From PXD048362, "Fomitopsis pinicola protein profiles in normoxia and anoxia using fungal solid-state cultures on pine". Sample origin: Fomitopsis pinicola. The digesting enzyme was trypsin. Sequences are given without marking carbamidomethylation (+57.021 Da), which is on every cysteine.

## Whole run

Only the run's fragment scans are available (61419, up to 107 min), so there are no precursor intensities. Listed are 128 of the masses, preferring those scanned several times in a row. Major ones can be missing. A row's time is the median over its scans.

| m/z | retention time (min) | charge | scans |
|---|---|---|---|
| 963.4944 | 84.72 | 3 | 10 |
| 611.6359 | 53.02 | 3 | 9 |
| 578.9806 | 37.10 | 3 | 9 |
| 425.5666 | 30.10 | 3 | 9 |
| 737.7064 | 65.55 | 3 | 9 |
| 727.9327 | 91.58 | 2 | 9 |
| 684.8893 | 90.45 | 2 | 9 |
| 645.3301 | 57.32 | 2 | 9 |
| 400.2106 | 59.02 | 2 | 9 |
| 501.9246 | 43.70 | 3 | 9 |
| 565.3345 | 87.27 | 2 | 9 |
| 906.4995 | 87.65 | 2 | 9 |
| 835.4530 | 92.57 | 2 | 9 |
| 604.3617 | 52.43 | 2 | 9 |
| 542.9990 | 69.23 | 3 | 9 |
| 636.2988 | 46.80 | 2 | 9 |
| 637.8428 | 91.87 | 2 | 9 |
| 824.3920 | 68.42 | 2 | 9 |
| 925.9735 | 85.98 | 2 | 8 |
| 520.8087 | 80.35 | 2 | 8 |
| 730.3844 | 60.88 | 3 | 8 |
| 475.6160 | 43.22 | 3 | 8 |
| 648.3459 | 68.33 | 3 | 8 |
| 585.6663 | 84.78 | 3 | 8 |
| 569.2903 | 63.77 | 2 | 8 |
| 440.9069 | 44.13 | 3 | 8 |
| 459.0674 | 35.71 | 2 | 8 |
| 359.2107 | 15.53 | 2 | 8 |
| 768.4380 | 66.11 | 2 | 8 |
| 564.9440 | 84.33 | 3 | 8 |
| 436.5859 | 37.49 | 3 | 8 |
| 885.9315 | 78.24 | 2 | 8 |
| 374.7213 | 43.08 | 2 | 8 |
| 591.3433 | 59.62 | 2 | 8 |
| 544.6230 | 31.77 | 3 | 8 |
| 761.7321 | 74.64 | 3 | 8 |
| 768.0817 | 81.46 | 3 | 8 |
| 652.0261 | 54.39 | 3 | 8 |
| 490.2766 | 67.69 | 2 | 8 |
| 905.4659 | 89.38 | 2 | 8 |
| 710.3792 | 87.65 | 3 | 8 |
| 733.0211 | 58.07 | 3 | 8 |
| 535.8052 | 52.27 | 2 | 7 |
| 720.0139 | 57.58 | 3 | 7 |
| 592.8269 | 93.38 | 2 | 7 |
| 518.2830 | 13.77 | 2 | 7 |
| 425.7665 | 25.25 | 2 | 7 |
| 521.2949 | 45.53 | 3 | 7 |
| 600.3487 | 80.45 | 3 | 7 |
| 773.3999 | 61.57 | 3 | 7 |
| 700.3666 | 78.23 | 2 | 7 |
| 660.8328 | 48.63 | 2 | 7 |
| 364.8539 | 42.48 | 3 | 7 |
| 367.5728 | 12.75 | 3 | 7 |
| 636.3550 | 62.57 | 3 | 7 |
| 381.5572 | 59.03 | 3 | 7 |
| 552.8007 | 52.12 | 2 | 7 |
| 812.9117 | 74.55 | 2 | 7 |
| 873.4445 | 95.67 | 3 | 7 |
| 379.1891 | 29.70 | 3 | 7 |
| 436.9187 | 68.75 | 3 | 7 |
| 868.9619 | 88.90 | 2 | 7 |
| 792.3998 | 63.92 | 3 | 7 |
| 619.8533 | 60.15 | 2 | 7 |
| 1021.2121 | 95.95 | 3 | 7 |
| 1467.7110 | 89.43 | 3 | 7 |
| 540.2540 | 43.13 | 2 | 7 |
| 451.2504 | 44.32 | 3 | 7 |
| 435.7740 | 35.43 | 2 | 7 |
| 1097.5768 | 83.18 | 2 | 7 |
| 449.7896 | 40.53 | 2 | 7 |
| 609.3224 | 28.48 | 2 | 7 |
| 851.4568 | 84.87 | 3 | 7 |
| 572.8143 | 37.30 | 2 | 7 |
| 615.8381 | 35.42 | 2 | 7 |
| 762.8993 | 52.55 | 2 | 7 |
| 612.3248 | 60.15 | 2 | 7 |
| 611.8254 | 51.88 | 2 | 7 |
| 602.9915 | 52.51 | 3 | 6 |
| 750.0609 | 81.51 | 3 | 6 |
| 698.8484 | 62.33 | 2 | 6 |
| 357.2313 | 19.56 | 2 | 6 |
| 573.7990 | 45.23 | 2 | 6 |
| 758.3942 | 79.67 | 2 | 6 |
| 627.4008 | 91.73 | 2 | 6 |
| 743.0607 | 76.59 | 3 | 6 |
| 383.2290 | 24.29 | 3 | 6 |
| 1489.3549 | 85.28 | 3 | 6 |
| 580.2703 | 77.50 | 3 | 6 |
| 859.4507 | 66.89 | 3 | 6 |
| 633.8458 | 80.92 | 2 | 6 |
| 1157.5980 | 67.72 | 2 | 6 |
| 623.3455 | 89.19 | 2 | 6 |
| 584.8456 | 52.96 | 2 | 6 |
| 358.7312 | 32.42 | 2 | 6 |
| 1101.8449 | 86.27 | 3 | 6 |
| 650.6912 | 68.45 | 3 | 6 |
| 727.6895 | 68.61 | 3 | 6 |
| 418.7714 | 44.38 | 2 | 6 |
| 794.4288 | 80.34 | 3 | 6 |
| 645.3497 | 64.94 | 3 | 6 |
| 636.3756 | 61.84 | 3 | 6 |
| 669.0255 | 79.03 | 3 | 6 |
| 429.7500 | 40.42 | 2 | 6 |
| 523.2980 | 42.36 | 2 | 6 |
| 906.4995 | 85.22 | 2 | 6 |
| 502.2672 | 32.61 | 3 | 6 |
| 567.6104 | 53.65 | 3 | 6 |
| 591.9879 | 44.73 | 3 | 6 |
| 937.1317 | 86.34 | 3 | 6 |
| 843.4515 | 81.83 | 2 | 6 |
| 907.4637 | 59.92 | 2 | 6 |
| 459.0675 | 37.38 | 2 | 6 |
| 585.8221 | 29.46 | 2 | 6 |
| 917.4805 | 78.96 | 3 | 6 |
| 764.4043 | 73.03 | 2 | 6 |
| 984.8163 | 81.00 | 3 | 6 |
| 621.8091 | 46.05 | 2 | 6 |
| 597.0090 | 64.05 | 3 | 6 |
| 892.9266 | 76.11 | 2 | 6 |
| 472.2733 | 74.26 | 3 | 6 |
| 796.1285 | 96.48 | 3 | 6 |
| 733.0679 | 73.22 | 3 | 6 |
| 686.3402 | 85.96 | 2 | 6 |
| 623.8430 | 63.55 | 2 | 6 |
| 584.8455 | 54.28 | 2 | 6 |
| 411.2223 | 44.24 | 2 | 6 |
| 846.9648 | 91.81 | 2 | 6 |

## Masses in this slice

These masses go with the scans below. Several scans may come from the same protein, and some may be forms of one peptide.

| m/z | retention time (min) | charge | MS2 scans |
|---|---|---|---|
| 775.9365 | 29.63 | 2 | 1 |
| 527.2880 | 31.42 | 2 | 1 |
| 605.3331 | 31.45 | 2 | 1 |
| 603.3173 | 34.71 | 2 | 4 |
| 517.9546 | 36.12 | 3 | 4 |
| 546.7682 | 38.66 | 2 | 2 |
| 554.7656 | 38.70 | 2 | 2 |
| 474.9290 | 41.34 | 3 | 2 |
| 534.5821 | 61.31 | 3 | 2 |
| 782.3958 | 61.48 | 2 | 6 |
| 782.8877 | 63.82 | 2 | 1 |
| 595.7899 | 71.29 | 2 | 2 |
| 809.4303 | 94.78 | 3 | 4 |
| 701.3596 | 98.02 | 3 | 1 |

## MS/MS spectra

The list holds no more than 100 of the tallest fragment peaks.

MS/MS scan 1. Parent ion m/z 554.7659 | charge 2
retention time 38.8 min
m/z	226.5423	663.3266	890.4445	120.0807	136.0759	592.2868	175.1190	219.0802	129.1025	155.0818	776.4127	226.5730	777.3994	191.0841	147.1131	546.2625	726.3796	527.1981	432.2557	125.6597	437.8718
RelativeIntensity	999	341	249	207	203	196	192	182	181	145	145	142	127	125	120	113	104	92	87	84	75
Putative peptide: M[+15.9949]ANLACIGSR (near certain)
Assigned peaks:
b2-CH4SO 155.0818
y1 175.1190
a2 191.0841
b2 219.0802
y4 432.2557
y5 592.2868
y6 663.3266
y7 776.4127
y8 890.4445

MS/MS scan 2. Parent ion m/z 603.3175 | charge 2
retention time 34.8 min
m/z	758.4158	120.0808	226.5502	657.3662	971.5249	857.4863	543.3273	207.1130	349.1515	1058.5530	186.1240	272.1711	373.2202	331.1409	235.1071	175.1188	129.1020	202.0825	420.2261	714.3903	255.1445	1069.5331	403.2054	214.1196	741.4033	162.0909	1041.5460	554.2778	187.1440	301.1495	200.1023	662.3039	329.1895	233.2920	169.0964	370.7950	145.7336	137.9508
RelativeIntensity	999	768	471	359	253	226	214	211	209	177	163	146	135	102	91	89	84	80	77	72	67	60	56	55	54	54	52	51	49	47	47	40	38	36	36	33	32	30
Putative peptide: FSNVTNGITPR (near certain)
Assigned peaks:
imm(F) 120.0808
y1 175.1188
int NV-CO 186.1240
int SN 202.0825
a2 207.1130
int NV 214.1196
b2 235.1071
y2-NH3 255.1445
y2 272.1711
int SNV 301.1495
y6++ 329.1895
b3-H2O 331.1409
b3 349.1515
y3 373.2202
y5 543.3273
y6 657.3662
y7 758.4158
y8 857.4863
y9 971.5249
y10-NH3 1041.5460
y10 1058.5530

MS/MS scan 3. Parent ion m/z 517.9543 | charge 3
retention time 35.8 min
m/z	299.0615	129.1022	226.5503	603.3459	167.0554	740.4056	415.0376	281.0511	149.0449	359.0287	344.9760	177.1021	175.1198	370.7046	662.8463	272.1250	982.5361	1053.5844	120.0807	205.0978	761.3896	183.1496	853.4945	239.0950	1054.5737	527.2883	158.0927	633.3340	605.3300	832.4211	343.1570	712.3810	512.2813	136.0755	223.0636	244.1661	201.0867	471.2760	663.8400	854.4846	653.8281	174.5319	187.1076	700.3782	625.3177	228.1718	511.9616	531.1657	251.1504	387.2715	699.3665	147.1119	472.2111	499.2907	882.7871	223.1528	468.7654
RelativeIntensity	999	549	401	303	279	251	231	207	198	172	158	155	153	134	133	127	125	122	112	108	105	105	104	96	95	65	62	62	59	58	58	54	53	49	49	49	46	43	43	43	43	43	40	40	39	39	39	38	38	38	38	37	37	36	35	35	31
Putative peptide: KVN[+0.9840]GVAELHSELVR (near certain)
Assigned peaks:
y1-NH3 158.0927
y1 175.1198
b2 228.1718
int VN[+0.9840]G 272.1250
y6++ 370.7046
y3 387.2715
b5 499.2907
prec-NH3+++ 512.2813
y9++ 527.2883
y5 603.3459
y11++ 605.3300
y12-H2O++ 653.8281
y12++ 662.8463
b7 699.3665
y13++ 712.3810
y6 740.4056
y7 853.4945
y8 982.5361
y9 1053.5844

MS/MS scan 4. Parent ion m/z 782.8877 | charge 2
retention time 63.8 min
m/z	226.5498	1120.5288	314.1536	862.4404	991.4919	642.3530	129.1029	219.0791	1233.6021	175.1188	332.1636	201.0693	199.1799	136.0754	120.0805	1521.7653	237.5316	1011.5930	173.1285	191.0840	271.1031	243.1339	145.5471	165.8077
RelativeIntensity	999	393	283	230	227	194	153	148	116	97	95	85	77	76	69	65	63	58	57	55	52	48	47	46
Putative peptide: MSLIEEGYPQ[+0.9840]QIR (toss-up); MSLIEEGYPQQ[+0.9840]IR (toss-up)
The peaks do not settle the modification site.
Assigned peaks, assuming the first:
imm(Y) 136.0754
y1 175.1188
a2 191.0840
b2-H2O 201.0693
b2 219.0791
int IE 243.1339
b3-H2O 314.1536
b3 332.1636
y5 642.3530
y7 862.4404
y8 991.4919
y9 1120.5288
y10 1233.6021

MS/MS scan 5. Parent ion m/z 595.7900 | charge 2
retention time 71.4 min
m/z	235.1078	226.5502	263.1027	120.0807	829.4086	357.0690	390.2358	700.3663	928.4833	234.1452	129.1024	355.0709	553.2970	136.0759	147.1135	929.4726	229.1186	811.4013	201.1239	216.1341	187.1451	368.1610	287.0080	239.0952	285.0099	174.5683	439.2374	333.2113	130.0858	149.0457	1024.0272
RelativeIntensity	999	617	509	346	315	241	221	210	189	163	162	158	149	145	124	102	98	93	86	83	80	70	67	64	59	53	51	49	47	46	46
Putative peptide: DFVEFYGVSK (near certain)
Assigned peaks:
imm(F) 120.0807
y1-H2O 129.1024
y1-NH3 130.0858
imm(Y) 136.0759
y1 147.1135
int VE-CO 201.1239
y2-H2O 216.1341
int VE 229.1186
y2 234.1452
a2 235.1078
b2 263.1027
y3 333.2113
int FYG 368.1610
y4 390.2358
y5 553.2970
y6 700.3663
y7-H2O 811.4013
y7 829.4086
y8 928.4833

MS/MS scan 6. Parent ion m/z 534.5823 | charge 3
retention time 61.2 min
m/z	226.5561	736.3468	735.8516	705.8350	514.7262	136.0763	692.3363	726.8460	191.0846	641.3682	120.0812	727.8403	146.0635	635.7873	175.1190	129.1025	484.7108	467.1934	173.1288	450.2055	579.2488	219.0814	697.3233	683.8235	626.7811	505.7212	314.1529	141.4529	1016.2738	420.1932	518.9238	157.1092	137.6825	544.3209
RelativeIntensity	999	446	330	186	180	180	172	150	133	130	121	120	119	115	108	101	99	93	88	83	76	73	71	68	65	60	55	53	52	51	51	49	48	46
Putative peptide: MSLIEEGYPQQIR and a calcium ion in place of two protons (+37.947 Da), position not fixed by the fragments (very likely)
Assigned peaks:
imm(Y) 136.0763
y1-H2O 157.1092
y1 175.1190
a2 191.0846
b2 219.0814
b3-H2O 314.1529
y8-H2O++ 505.7212
y8++ 514.7262
y4 544.3209
y9++ 579.2488
y10-H2O++ 626.7811
y10++ 635.7873
y5 641.3682
y11-NH3++ 683.8235
y11++ 692.3363
y12-H2O++ 726.8460
y12++ 735.8516
y12++ isotope 736.3468

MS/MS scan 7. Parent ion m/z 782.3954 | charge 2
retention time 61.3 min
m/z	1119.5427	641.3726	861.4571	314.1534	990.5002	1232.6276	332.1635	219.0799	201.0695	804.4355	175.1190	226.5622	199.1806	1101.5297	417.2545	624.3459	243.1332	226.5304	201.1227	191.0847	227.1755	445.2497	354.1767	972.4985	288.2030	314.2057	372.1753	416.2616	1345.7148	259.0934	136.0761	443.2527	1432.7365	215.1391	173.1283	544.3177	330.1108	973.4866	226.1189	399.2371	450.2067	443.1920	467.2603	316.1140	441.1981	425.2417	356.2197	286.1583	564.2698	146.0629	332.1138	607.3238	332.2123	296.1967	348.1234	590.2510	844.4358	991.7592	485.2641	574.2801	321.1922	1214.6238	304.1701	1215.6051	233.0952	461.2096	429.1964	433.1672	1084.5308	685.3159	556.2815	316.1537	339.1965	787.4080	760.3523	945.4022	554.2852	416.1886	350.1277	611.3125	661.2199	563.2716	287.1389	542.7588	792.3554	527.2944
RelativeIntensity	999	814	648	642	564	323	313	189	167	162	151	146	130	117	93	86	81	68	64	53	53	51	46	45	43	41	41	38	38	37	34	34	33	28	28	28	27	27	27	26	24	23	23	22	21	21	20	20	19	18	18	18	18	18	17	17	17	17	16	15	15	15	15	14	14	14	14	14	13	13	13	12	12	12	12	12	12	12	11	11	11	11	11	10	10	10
Compared with scan 6, this peptide measures about 37.95 Da lighter. Recurring here: that scan's b2, y1, y4 and y5.
Putative peptide: MSLIEEGYPQQIR (near certain)
Assigned peaks:
imm(Y) 136.0761
int SL-CO 173.1283
y1 175.1190
a2 191.0847
int LI-CO 199.1806
b2-H2O 201.0695
int SL 201.1227
int IE-CO 215.1391
b2 219.0799
int PQ 226.1189
int LI 227.1755
int IE 243.1332
int EE 259.0934
y2 288.2030
int SLI-H2O 296.1967
a3 304.1701
b3-H2O 314.1534
int SLI 314.2057
int EEG 316.1140
b3 332.1635
int PQQ 354.1767
int LIE 356.2197
int IEE 372.1753
y3-NH3 399.2371
y3 416.2616
a4 417.2545
int IEEG 429.1964
int SLIE 443.2527
b4 445.2497
int PQQI 467.2603
int LIEE 485.2641
y4-NH3 527.2944
y4 544.3177
b5-H2O 556.2815
y5-NH3 624.3459
y5 641.3726
b6-H2O 685.3159
b7 760.3523
y6-NH3 787.4080
y6 804.4355
y7-NH3 844.4358
y7 861.4571
y8-H2O 972.4985
y8 990.5002
y9-H2O 1101.5297
y9 1119.5427
y10-H2O 1214.6238
y10-NH3 1215.6051
y10 1232.6276
y11 1345.7148
y12 1432.7365

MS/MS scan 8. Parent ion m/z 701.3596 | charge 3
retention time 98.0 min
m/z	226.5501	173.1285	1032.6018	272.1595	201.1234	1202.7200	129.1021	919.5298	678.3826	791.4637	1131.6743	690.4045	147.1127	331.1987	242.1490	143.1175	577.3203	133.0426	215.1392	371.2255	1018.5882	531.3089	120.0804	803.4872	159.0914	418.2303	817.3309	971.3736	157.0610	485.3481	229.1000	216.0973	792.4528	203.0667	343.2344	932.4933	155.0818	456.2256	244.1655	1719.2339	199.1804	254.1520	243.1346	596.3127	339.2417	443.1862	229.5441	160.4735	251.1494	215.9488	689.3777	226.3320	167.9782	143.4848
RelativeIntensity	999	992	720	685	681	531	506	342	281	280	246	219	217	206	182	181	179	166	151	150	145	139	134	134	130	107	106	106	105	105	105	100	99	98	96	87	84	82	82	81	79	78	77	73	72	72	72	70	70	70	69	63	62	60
Putative peptide: WLDQCNPGLSQLISETLK (very likely)
Assigned peaks:
y1-H2O 129.1021
imm(C(cam)) 133.0426
y1 147.1127
imm(W) 159.0914
y3-H2O 343.2344
y5 577.3203
y6 690.4045
y7 803.4872
b6 817.3309
y9 1018.5882
y10 1131.6743
Likely also present: SIAVLQLFLSSPK [z=2] - b2 201.1234, y2 244.1655, b3 272.1595, y3 331.1987, y4 418.2303, y6 678.3826, y7 791.4637, y8 919.5298, y11 1202.7200

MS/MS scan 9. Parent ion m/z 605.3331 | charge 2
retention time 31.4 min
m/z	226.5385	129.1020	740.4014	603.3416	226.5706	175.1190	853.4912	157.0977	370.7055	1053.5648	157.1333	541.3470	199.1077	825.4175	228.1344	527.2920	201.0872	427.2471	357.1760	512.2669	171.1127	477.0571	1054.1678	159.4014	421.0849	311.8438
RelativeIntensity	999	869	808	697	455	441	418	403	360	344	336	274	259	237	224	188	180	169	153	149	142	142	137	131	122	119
Against scan 3, this peptide measures about 342.19 Da lighter. The peaks in common include scan 3's y1, y5, y6, y6++, y7, y9 and y9++. Moved by the same mass: that scan's b5 to 157.0977 (b2 here), b7 to 357.1760 (b4 here).
Putative peptide: GVAELHSELVR (near certain)
Assigned peaks:
a2 129.1020
b2 157.0977
int VA 171.1127
y1 175.1190
int AE 201.0872
b3 228.1344
b4 357.1760
y6++ 370.7055
y7++ 427.2471
y9++ 527.2920
y5 603.3416
y6 740.4014
y7 853.4912
y9 1053.5648

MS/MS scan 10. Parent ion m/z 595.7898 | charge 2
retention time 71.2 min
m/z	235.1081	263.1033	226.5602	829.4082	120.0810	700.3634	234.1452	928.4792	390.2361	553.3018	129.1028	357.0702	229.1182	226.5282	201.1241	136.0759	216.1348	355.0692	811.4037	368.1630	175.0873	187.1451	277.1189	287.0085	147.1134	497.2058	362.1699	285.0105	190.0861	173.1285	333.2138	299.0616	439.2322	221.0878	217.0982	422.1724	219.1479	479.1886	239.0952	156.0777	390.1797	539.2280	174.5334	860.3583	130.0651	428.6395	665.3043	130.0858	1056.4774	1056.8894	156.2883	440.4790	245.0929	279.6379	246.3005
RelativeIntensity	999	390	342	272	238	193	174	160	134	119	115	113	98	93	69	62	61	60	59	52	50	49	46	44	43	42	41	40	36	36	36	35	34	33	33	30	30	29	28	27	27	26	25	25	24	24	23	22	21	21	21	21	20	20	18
The same precursor as scan 5 and at about the same time. Recurring here: scan 5's y1, y2, y3, y4, y5, y6, y7 and y8.
Putative peptide: DFVEFYGVSK (near certain)
Assigned peaks:
imm(F) 120.0810
y1-H2O 129.1028
y1-NH3 130.0858
imm(Y) 136.0759
y1 147.1134
int VE-CO 201.1241
y2-H2O 216.1348
int VE 229.1182
y2 234.1452
a2 235.1081
b2-H2O 245.0929
b2 263.1033
int EF 277.1189
y3 333.2138
b3 362.1699
int FYG 368.1630
y4 390.2361
int EFYG 497.2058
y5 553.3018
y6 700.3634
y7-H2O 811.4037
y7 829.4082
y8 928.4792

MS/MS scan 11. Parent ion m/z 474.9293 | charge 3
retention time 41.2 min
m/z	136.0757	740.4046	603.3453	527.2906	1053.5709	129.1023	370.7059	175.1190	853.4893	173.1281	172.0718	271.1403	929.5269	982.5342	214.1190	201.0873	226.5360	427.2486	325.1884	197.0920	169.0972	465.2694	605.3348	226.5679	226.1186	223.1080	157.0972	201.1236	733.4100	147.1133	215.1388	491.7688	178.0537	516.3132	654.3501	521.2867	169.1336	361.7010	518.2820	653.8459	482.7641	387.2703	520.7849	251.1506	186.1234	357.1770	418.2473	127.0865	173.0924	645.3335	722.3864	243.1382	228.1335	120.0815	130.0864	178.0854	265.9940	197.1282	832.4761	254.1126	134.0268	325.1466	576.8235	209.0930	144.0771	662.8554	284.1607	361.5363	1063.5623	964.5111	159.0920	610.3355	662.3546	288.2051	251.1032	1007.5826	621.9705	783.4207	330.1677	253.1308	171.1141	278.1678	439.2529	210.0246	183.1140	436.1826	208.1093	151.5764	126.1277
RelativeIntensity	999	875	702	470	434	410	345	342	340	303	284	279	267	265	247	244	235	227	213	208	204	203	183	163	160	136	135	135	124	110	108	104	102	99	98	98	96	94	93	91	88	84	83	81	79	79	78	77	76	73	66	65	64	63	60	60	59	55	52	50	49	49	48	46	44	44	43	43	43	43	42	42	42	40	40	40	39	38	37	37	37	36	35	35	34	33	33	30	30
Compared with scan 9, the neutral mass is about 213.11 Da heavier. The peaks in common include that scan's y1, y5, y6, y6++, y7, y7++, y9 and y9++.
Putative peptide: VNGVAELHSELVR (near certain)
Assigned peaks:
int GV-CO 129.1023
int NG-CO 144.0771
int GV 157.0972
int VA 171.1141
int NG 172.0718
int AE-CO 173.0924
y1 175.1190
a2 186.1234
b2-NH3 197.0920
int AE 201.0873
b2 214.1190
int GVA 228.1335
int LH 251.1506
b3-H2O 253.1308
b3-NH3 254.1126
b3 271.1403
int SEL 330.1677
int GVAE 357.1770
y6-H2O++ 361.7010
y6++ 370.7059
y3 387.2703
y7-H2O++ 418.2473
y7++ 427.2486
y8-H2O++ 482.7641
y8++ 491.7688
y4 516.3132
y9-H2O++ 518.2820
y9++ 527.2906
y10++ 576.8235
y5 603.3453
y11++ 605.3348
y12-NH3++ 653.8459
y12-NH3++ isotope 654.3501
y12++ 662.3546
y12++ isotope 662.8554
y6-H2O 722.3864
y6 740.4046
y7 853.4893
y8-H2O 964.5111
y8 982.5342
y9 1053.5709

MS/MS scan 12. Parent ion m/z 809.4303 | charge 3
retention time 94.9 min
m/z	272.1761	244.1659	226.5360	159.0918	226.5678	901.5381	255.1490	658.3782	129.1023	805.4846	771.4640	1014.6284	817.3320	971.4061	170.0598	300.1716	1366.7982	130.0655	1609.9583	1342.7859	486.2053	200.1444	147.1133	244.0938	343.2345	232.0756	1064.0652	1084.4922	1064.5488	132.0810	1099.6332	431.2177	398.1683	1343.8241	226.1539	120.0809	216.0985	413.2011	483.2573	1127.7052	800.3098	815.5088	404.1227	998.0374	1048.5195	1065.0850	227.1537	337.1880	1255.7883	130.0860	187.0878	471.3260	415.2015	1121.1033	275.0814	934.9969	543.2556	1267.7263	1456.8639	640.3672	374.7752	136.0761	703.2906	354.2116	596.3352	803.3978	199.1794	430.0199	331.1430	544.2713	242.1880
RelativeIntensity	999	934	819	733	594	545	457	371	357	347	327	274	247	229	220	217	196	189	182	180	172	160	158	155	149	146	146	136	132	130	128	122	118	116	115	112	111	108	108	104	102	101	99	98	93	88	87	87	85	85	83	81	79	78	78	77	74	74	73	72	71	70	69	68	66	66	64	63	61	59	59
Relative to scan 8, the neutral mass is about 324.21 Da heavier. Shared peaks include that scan's b6 and y1. Shifted by that mass: scan 8's y5 to 901.5381 (y8 here), y6 to 1014.6284 (y9 here), y7 to 1127.7052 (y10 here), y9 to 1342.7859 (y12 here).
Putative peptide: WLDQCNPGLSQLISETLKVPK (near certain)
Assigned peaks:
y1-H2O 129.1023
y1-NH3 130.0860
y1 147.1133
imm(W) 159.0918
int SQ 216.0985
y2-H2O 226.1539
int LK 242.1880
int DQ 244.0938
y2 244.1659
a2 272.1761
int CN 275.0814
b2 300.1716
y3 343.2345
int DQC 404.1227
b3 415.2015
int ISET 431.2177
y4 471.3260
int PGLSQ 483.2573
b4 543.2556
b5 703.2906
b6-NH3 800.3098
y15++ 805.4846
b6 817.3320
y8 901.5381
b8 971.4061
y18-NH3++ 998.0374
y9 1014.6284
y19++ 1064.0652
b9 1084.4922
y10 1127.7052
y12 1342.7859
y15 1609.9583

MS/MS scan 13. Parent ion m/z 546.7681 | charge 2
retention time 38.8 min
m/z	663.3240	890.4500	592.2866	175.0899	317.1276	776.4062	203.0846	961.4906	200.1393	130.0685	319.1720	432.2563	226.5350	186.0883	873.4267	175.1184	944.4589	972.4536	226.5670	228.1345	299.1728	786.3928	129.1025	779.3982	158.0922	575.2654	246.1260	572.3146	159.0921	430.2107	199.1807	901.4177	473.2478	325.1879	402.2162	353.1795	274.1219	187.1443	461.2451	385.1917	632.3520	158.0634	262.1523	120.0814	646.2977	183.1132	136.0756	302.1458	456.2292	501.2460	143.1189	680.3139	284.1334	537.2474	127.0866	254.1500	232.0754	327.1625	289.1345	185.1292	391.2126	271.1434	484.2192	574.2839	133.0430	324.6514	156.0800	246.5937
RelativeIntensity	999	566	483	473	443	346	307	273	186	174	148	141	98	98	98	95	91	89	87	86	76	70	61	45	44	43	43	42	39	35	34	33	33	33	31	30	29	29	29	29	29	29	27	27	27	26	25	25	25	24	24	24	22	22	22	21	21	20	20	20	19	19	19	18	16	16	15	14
Relative to scan 1, the neutral mass is about 16.00 Da lighter. The peaks in common include that scan's y1, y4, y5, y6, y7 and y8. Shifted by that mass: scan 1's b2 to 203.0846.
Putative peptide: MANLACIGSR (near certain)
Assigned peaks:
imm(C(cam)) 133.0430
y1-NH3 158.0922
a2 175.0899
y1 175.1184
int LA 185.1292
int AN 186.0883
int NL-CO 200.1393
b2 203.0846
int NL 228.1345
int AC 232.0754
int CI-CO 246.1260
y2 262.1523
int CI 274.1219
a3 289.1345
int ANL 299.1728
y3-NH3 302.1458
b3 317.1276
y3 319.1720
a4 402.2162
b4 430.2107
y4 432.2563
b5-NH3 484.2192
b5 501.2460
y5-NH3 575.2654
y5 592.2866
y6-NH3 646.2977
y6 663.3240
y7 776.4062
y8-NH3 873.4267
y8 890.4500
y9-NH3 944.4589
y9 961.4906

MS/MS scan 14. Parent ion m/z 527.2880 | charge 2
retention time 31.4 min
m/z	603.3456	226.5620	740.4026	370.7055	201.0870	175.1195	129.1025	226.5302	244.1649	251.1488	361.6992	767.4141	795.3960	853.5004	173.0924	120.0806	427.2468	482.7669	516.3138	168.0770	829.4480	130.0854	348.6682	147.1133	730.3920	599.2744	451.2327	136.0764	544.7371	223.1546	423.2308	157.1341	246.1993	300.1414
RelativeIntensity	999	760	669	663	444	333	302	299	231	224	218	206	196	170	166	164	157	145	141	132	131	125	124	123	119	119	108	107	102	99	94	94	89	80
Against scan 9, this peptide measures about 156.09 Da lighter. Shared peaks include that scan's y1, y5, y6, y6++, y7 and y7++. Moved by the same mass: scan 9's b4 to 201.0870 (b2 here).
Putative peptide: AELHSELVR (near certain)
Assigned peaks:
a2 173.0924
y1 175.1195
b2 201.0870
int LH-CO 223.1546
int LH 251.1488
y6-H2O++ 361.6992
y6++ 370.7055
y7++ 427.2468
b4 451.2327
y8-H2O++ 482.7669
y4 516.3138
y5 603.3456
y6 740.4026
y7 853.5004

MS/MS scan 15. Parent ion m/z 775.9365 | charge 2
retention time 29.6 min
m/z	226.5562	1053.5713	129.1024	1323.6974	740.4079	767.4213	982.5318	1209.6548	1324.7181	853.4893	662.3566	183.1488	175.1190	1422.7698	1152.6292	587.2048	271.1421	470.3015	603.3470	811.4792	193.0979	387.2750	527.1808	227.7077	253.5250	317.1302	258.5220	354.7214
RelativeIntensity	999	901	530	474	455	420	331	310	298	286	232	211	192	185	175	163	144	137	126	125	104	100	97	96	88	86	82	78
Relative to scan 3, the neutral mass is about 0.98 Da lighter. Shared peaks include that scan's y1, y3, y5, y6, y7, y8 and y9. Moved by the same mass, divided by the ion's charge: that scan's y12++ to 662.3566.
Putative peptide: KVNGVAELHSELVR (near certain)
Assigned peaks:
y1 175.1190
int VNG 271.1421
y3 387.2750
y5 603.3470
y12++ 662.3566
y6 740.4079
prec-NH3++ 767.4213
b8 811.4792
y7 853.4893
y8 982.5318
y9 1053.5713
y10 1152.6292
y11 1209.6548
y12 1323.6974
y13 1422.7698

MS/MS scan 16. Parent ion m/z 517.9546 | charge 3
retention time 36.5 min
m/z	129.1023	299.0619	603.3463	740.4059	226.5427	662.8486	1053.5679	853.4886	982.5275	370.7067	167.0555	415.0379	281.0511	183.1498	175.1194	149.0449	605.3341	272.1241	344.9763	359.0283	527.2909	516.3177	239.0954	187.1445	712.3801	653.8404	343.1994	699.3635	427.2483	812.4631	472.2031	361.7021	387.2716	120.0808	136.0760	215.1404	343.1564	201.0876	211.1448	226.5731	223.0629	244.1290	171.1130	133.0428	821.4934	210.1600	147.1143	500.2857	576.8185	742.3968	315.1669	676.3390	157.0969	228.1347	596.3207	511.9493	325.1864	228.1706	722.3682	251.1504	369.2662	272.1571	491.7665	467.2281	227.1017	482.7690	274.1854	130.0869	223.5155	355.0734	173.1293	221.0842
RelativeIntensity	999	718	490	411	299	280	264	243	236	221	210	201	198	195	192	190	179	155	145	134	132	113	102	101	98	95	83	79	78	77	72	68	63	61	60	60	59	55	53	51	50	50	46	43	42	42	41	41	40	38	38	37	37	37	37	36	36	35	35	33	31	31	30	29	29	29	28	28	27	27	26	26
Same precursor as scan 3. The peaks in common include that scan's y6++, y7, y8, y9, y9++, y11++, y12++ and y13++.
Putative peptide: KVN[+0.9840]GVAELHSELVR (near certain)
Assigned peaks:
int GV-CO 129.1023
int GV 157.0969
int VA 171.1130
y1 175.1194
int AE 201.0876
b2-H2O 210.1600
b2-NH3 211.1448
int GVA 228.1347
b2 228.1706
int LH 251.1504
int VN[+0.9840]G 272.1241
y2 274.1854
b3-H2O 325.1864
b3 343.1994
y6-H2O++ 361.7021
y6++ 370.7067
y3 387.2716
y7++ 427.2483
int ELHS 467.2281
y8-H2O++ 482.7690
y8++ 491.7665
prec-H2O+++ 511.9493
y4 516.3177
y9++ 527.2909
y10++ 576.8185
y11-H2O++ 596.3207
y5 603.3463
y11++ 605.3341
y12-H2O++ 653.8404
y12++ 662.8486
b7 699.3635
y13++ 712.3801
y6 740.4059
b8 812.4631
y7 853.4886
y8 982.5275
y9 1053.5679

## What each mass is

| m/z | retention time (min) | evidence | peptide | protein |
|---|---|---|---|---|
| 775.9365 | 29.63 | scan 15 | KVNGVAELHSELVR | Alpha-1,4 glucan phosphorylase (S8FLU7) |
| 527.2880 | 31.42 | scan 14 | AELHSELVR | Alpha-1,4 glucan phosphorylase (S8FLU7) |
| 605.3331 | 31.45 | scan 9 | GVAELHSELVR | Alpha-1,4 glucan phosphorylase (S8FLU7) |
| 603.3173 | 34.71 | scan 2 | FSNVTNGITPR | Alpha-1,4 glucan phosphorylase (S8FLU7) |
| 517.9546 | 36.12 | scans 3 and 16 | KVN[+0.9840]GVAELHSELVR | Alpha-1,4 glucan phosphorylase (S8FLU7) |
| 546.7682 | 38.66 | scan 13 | MANLACIGSR | Alpha-1,4 glucan phosphorylase (S8FLU7) |
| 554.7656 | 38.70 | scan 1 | M[+15.9949]ANLACIGSR | Alpha-1,4 glucan phosphorylase (S8FLU7) |
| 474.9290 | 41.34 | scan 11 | VNGVAELHSELVR | Alpha-1,4 glucan phosphorylase (S8FLU7) |
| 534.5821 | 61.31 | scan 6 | MSLIEEGYPQQIR with a calcium ion in place of two protons (+37.947 Da); the site is not settled | Alpha-1,4 glucan phosphorylase (S8FLU7) |
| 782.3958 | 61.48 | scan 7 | MSLIEEGYPQQIR | Alpha-1,4 glucan phosphorylase (S8FLU7) |
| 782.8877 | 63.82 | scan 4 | MSLIEEGYPQ[+0.9840]QIR (site uncertain) | Alpha-1,4 glucan phosphorylase (S8FLU7) |
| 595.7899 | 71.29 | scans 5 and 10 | DFVEFYGVSK | Alpha-1,4 glucan phosphorylase (S8FLU7) |
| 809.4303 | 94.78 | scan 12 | WLDQCNPGLSQLISETLKVPK | Alpha-1,4 glucan phosphorylase (S8FLU7) |
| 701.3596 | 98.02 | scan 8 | WLDQCNPGLSQLISETLK | Alpha-1,4 glucan phosphorylase (S8FLU7) |

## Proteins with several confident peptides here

- Scans 1, 2, 3, 4, 5, 6, 7, 8, 9, 10, 11, 12, 13, 14, 15 and 16: 10 peptides of Alpha-1,4 glucan phosphorylase (FOMPIDRAFT_1124792, S8FLU7, Fomitopsis schrenkii). These scans cover residues 459-495, 501-521 and 523-543 of its 870 residues.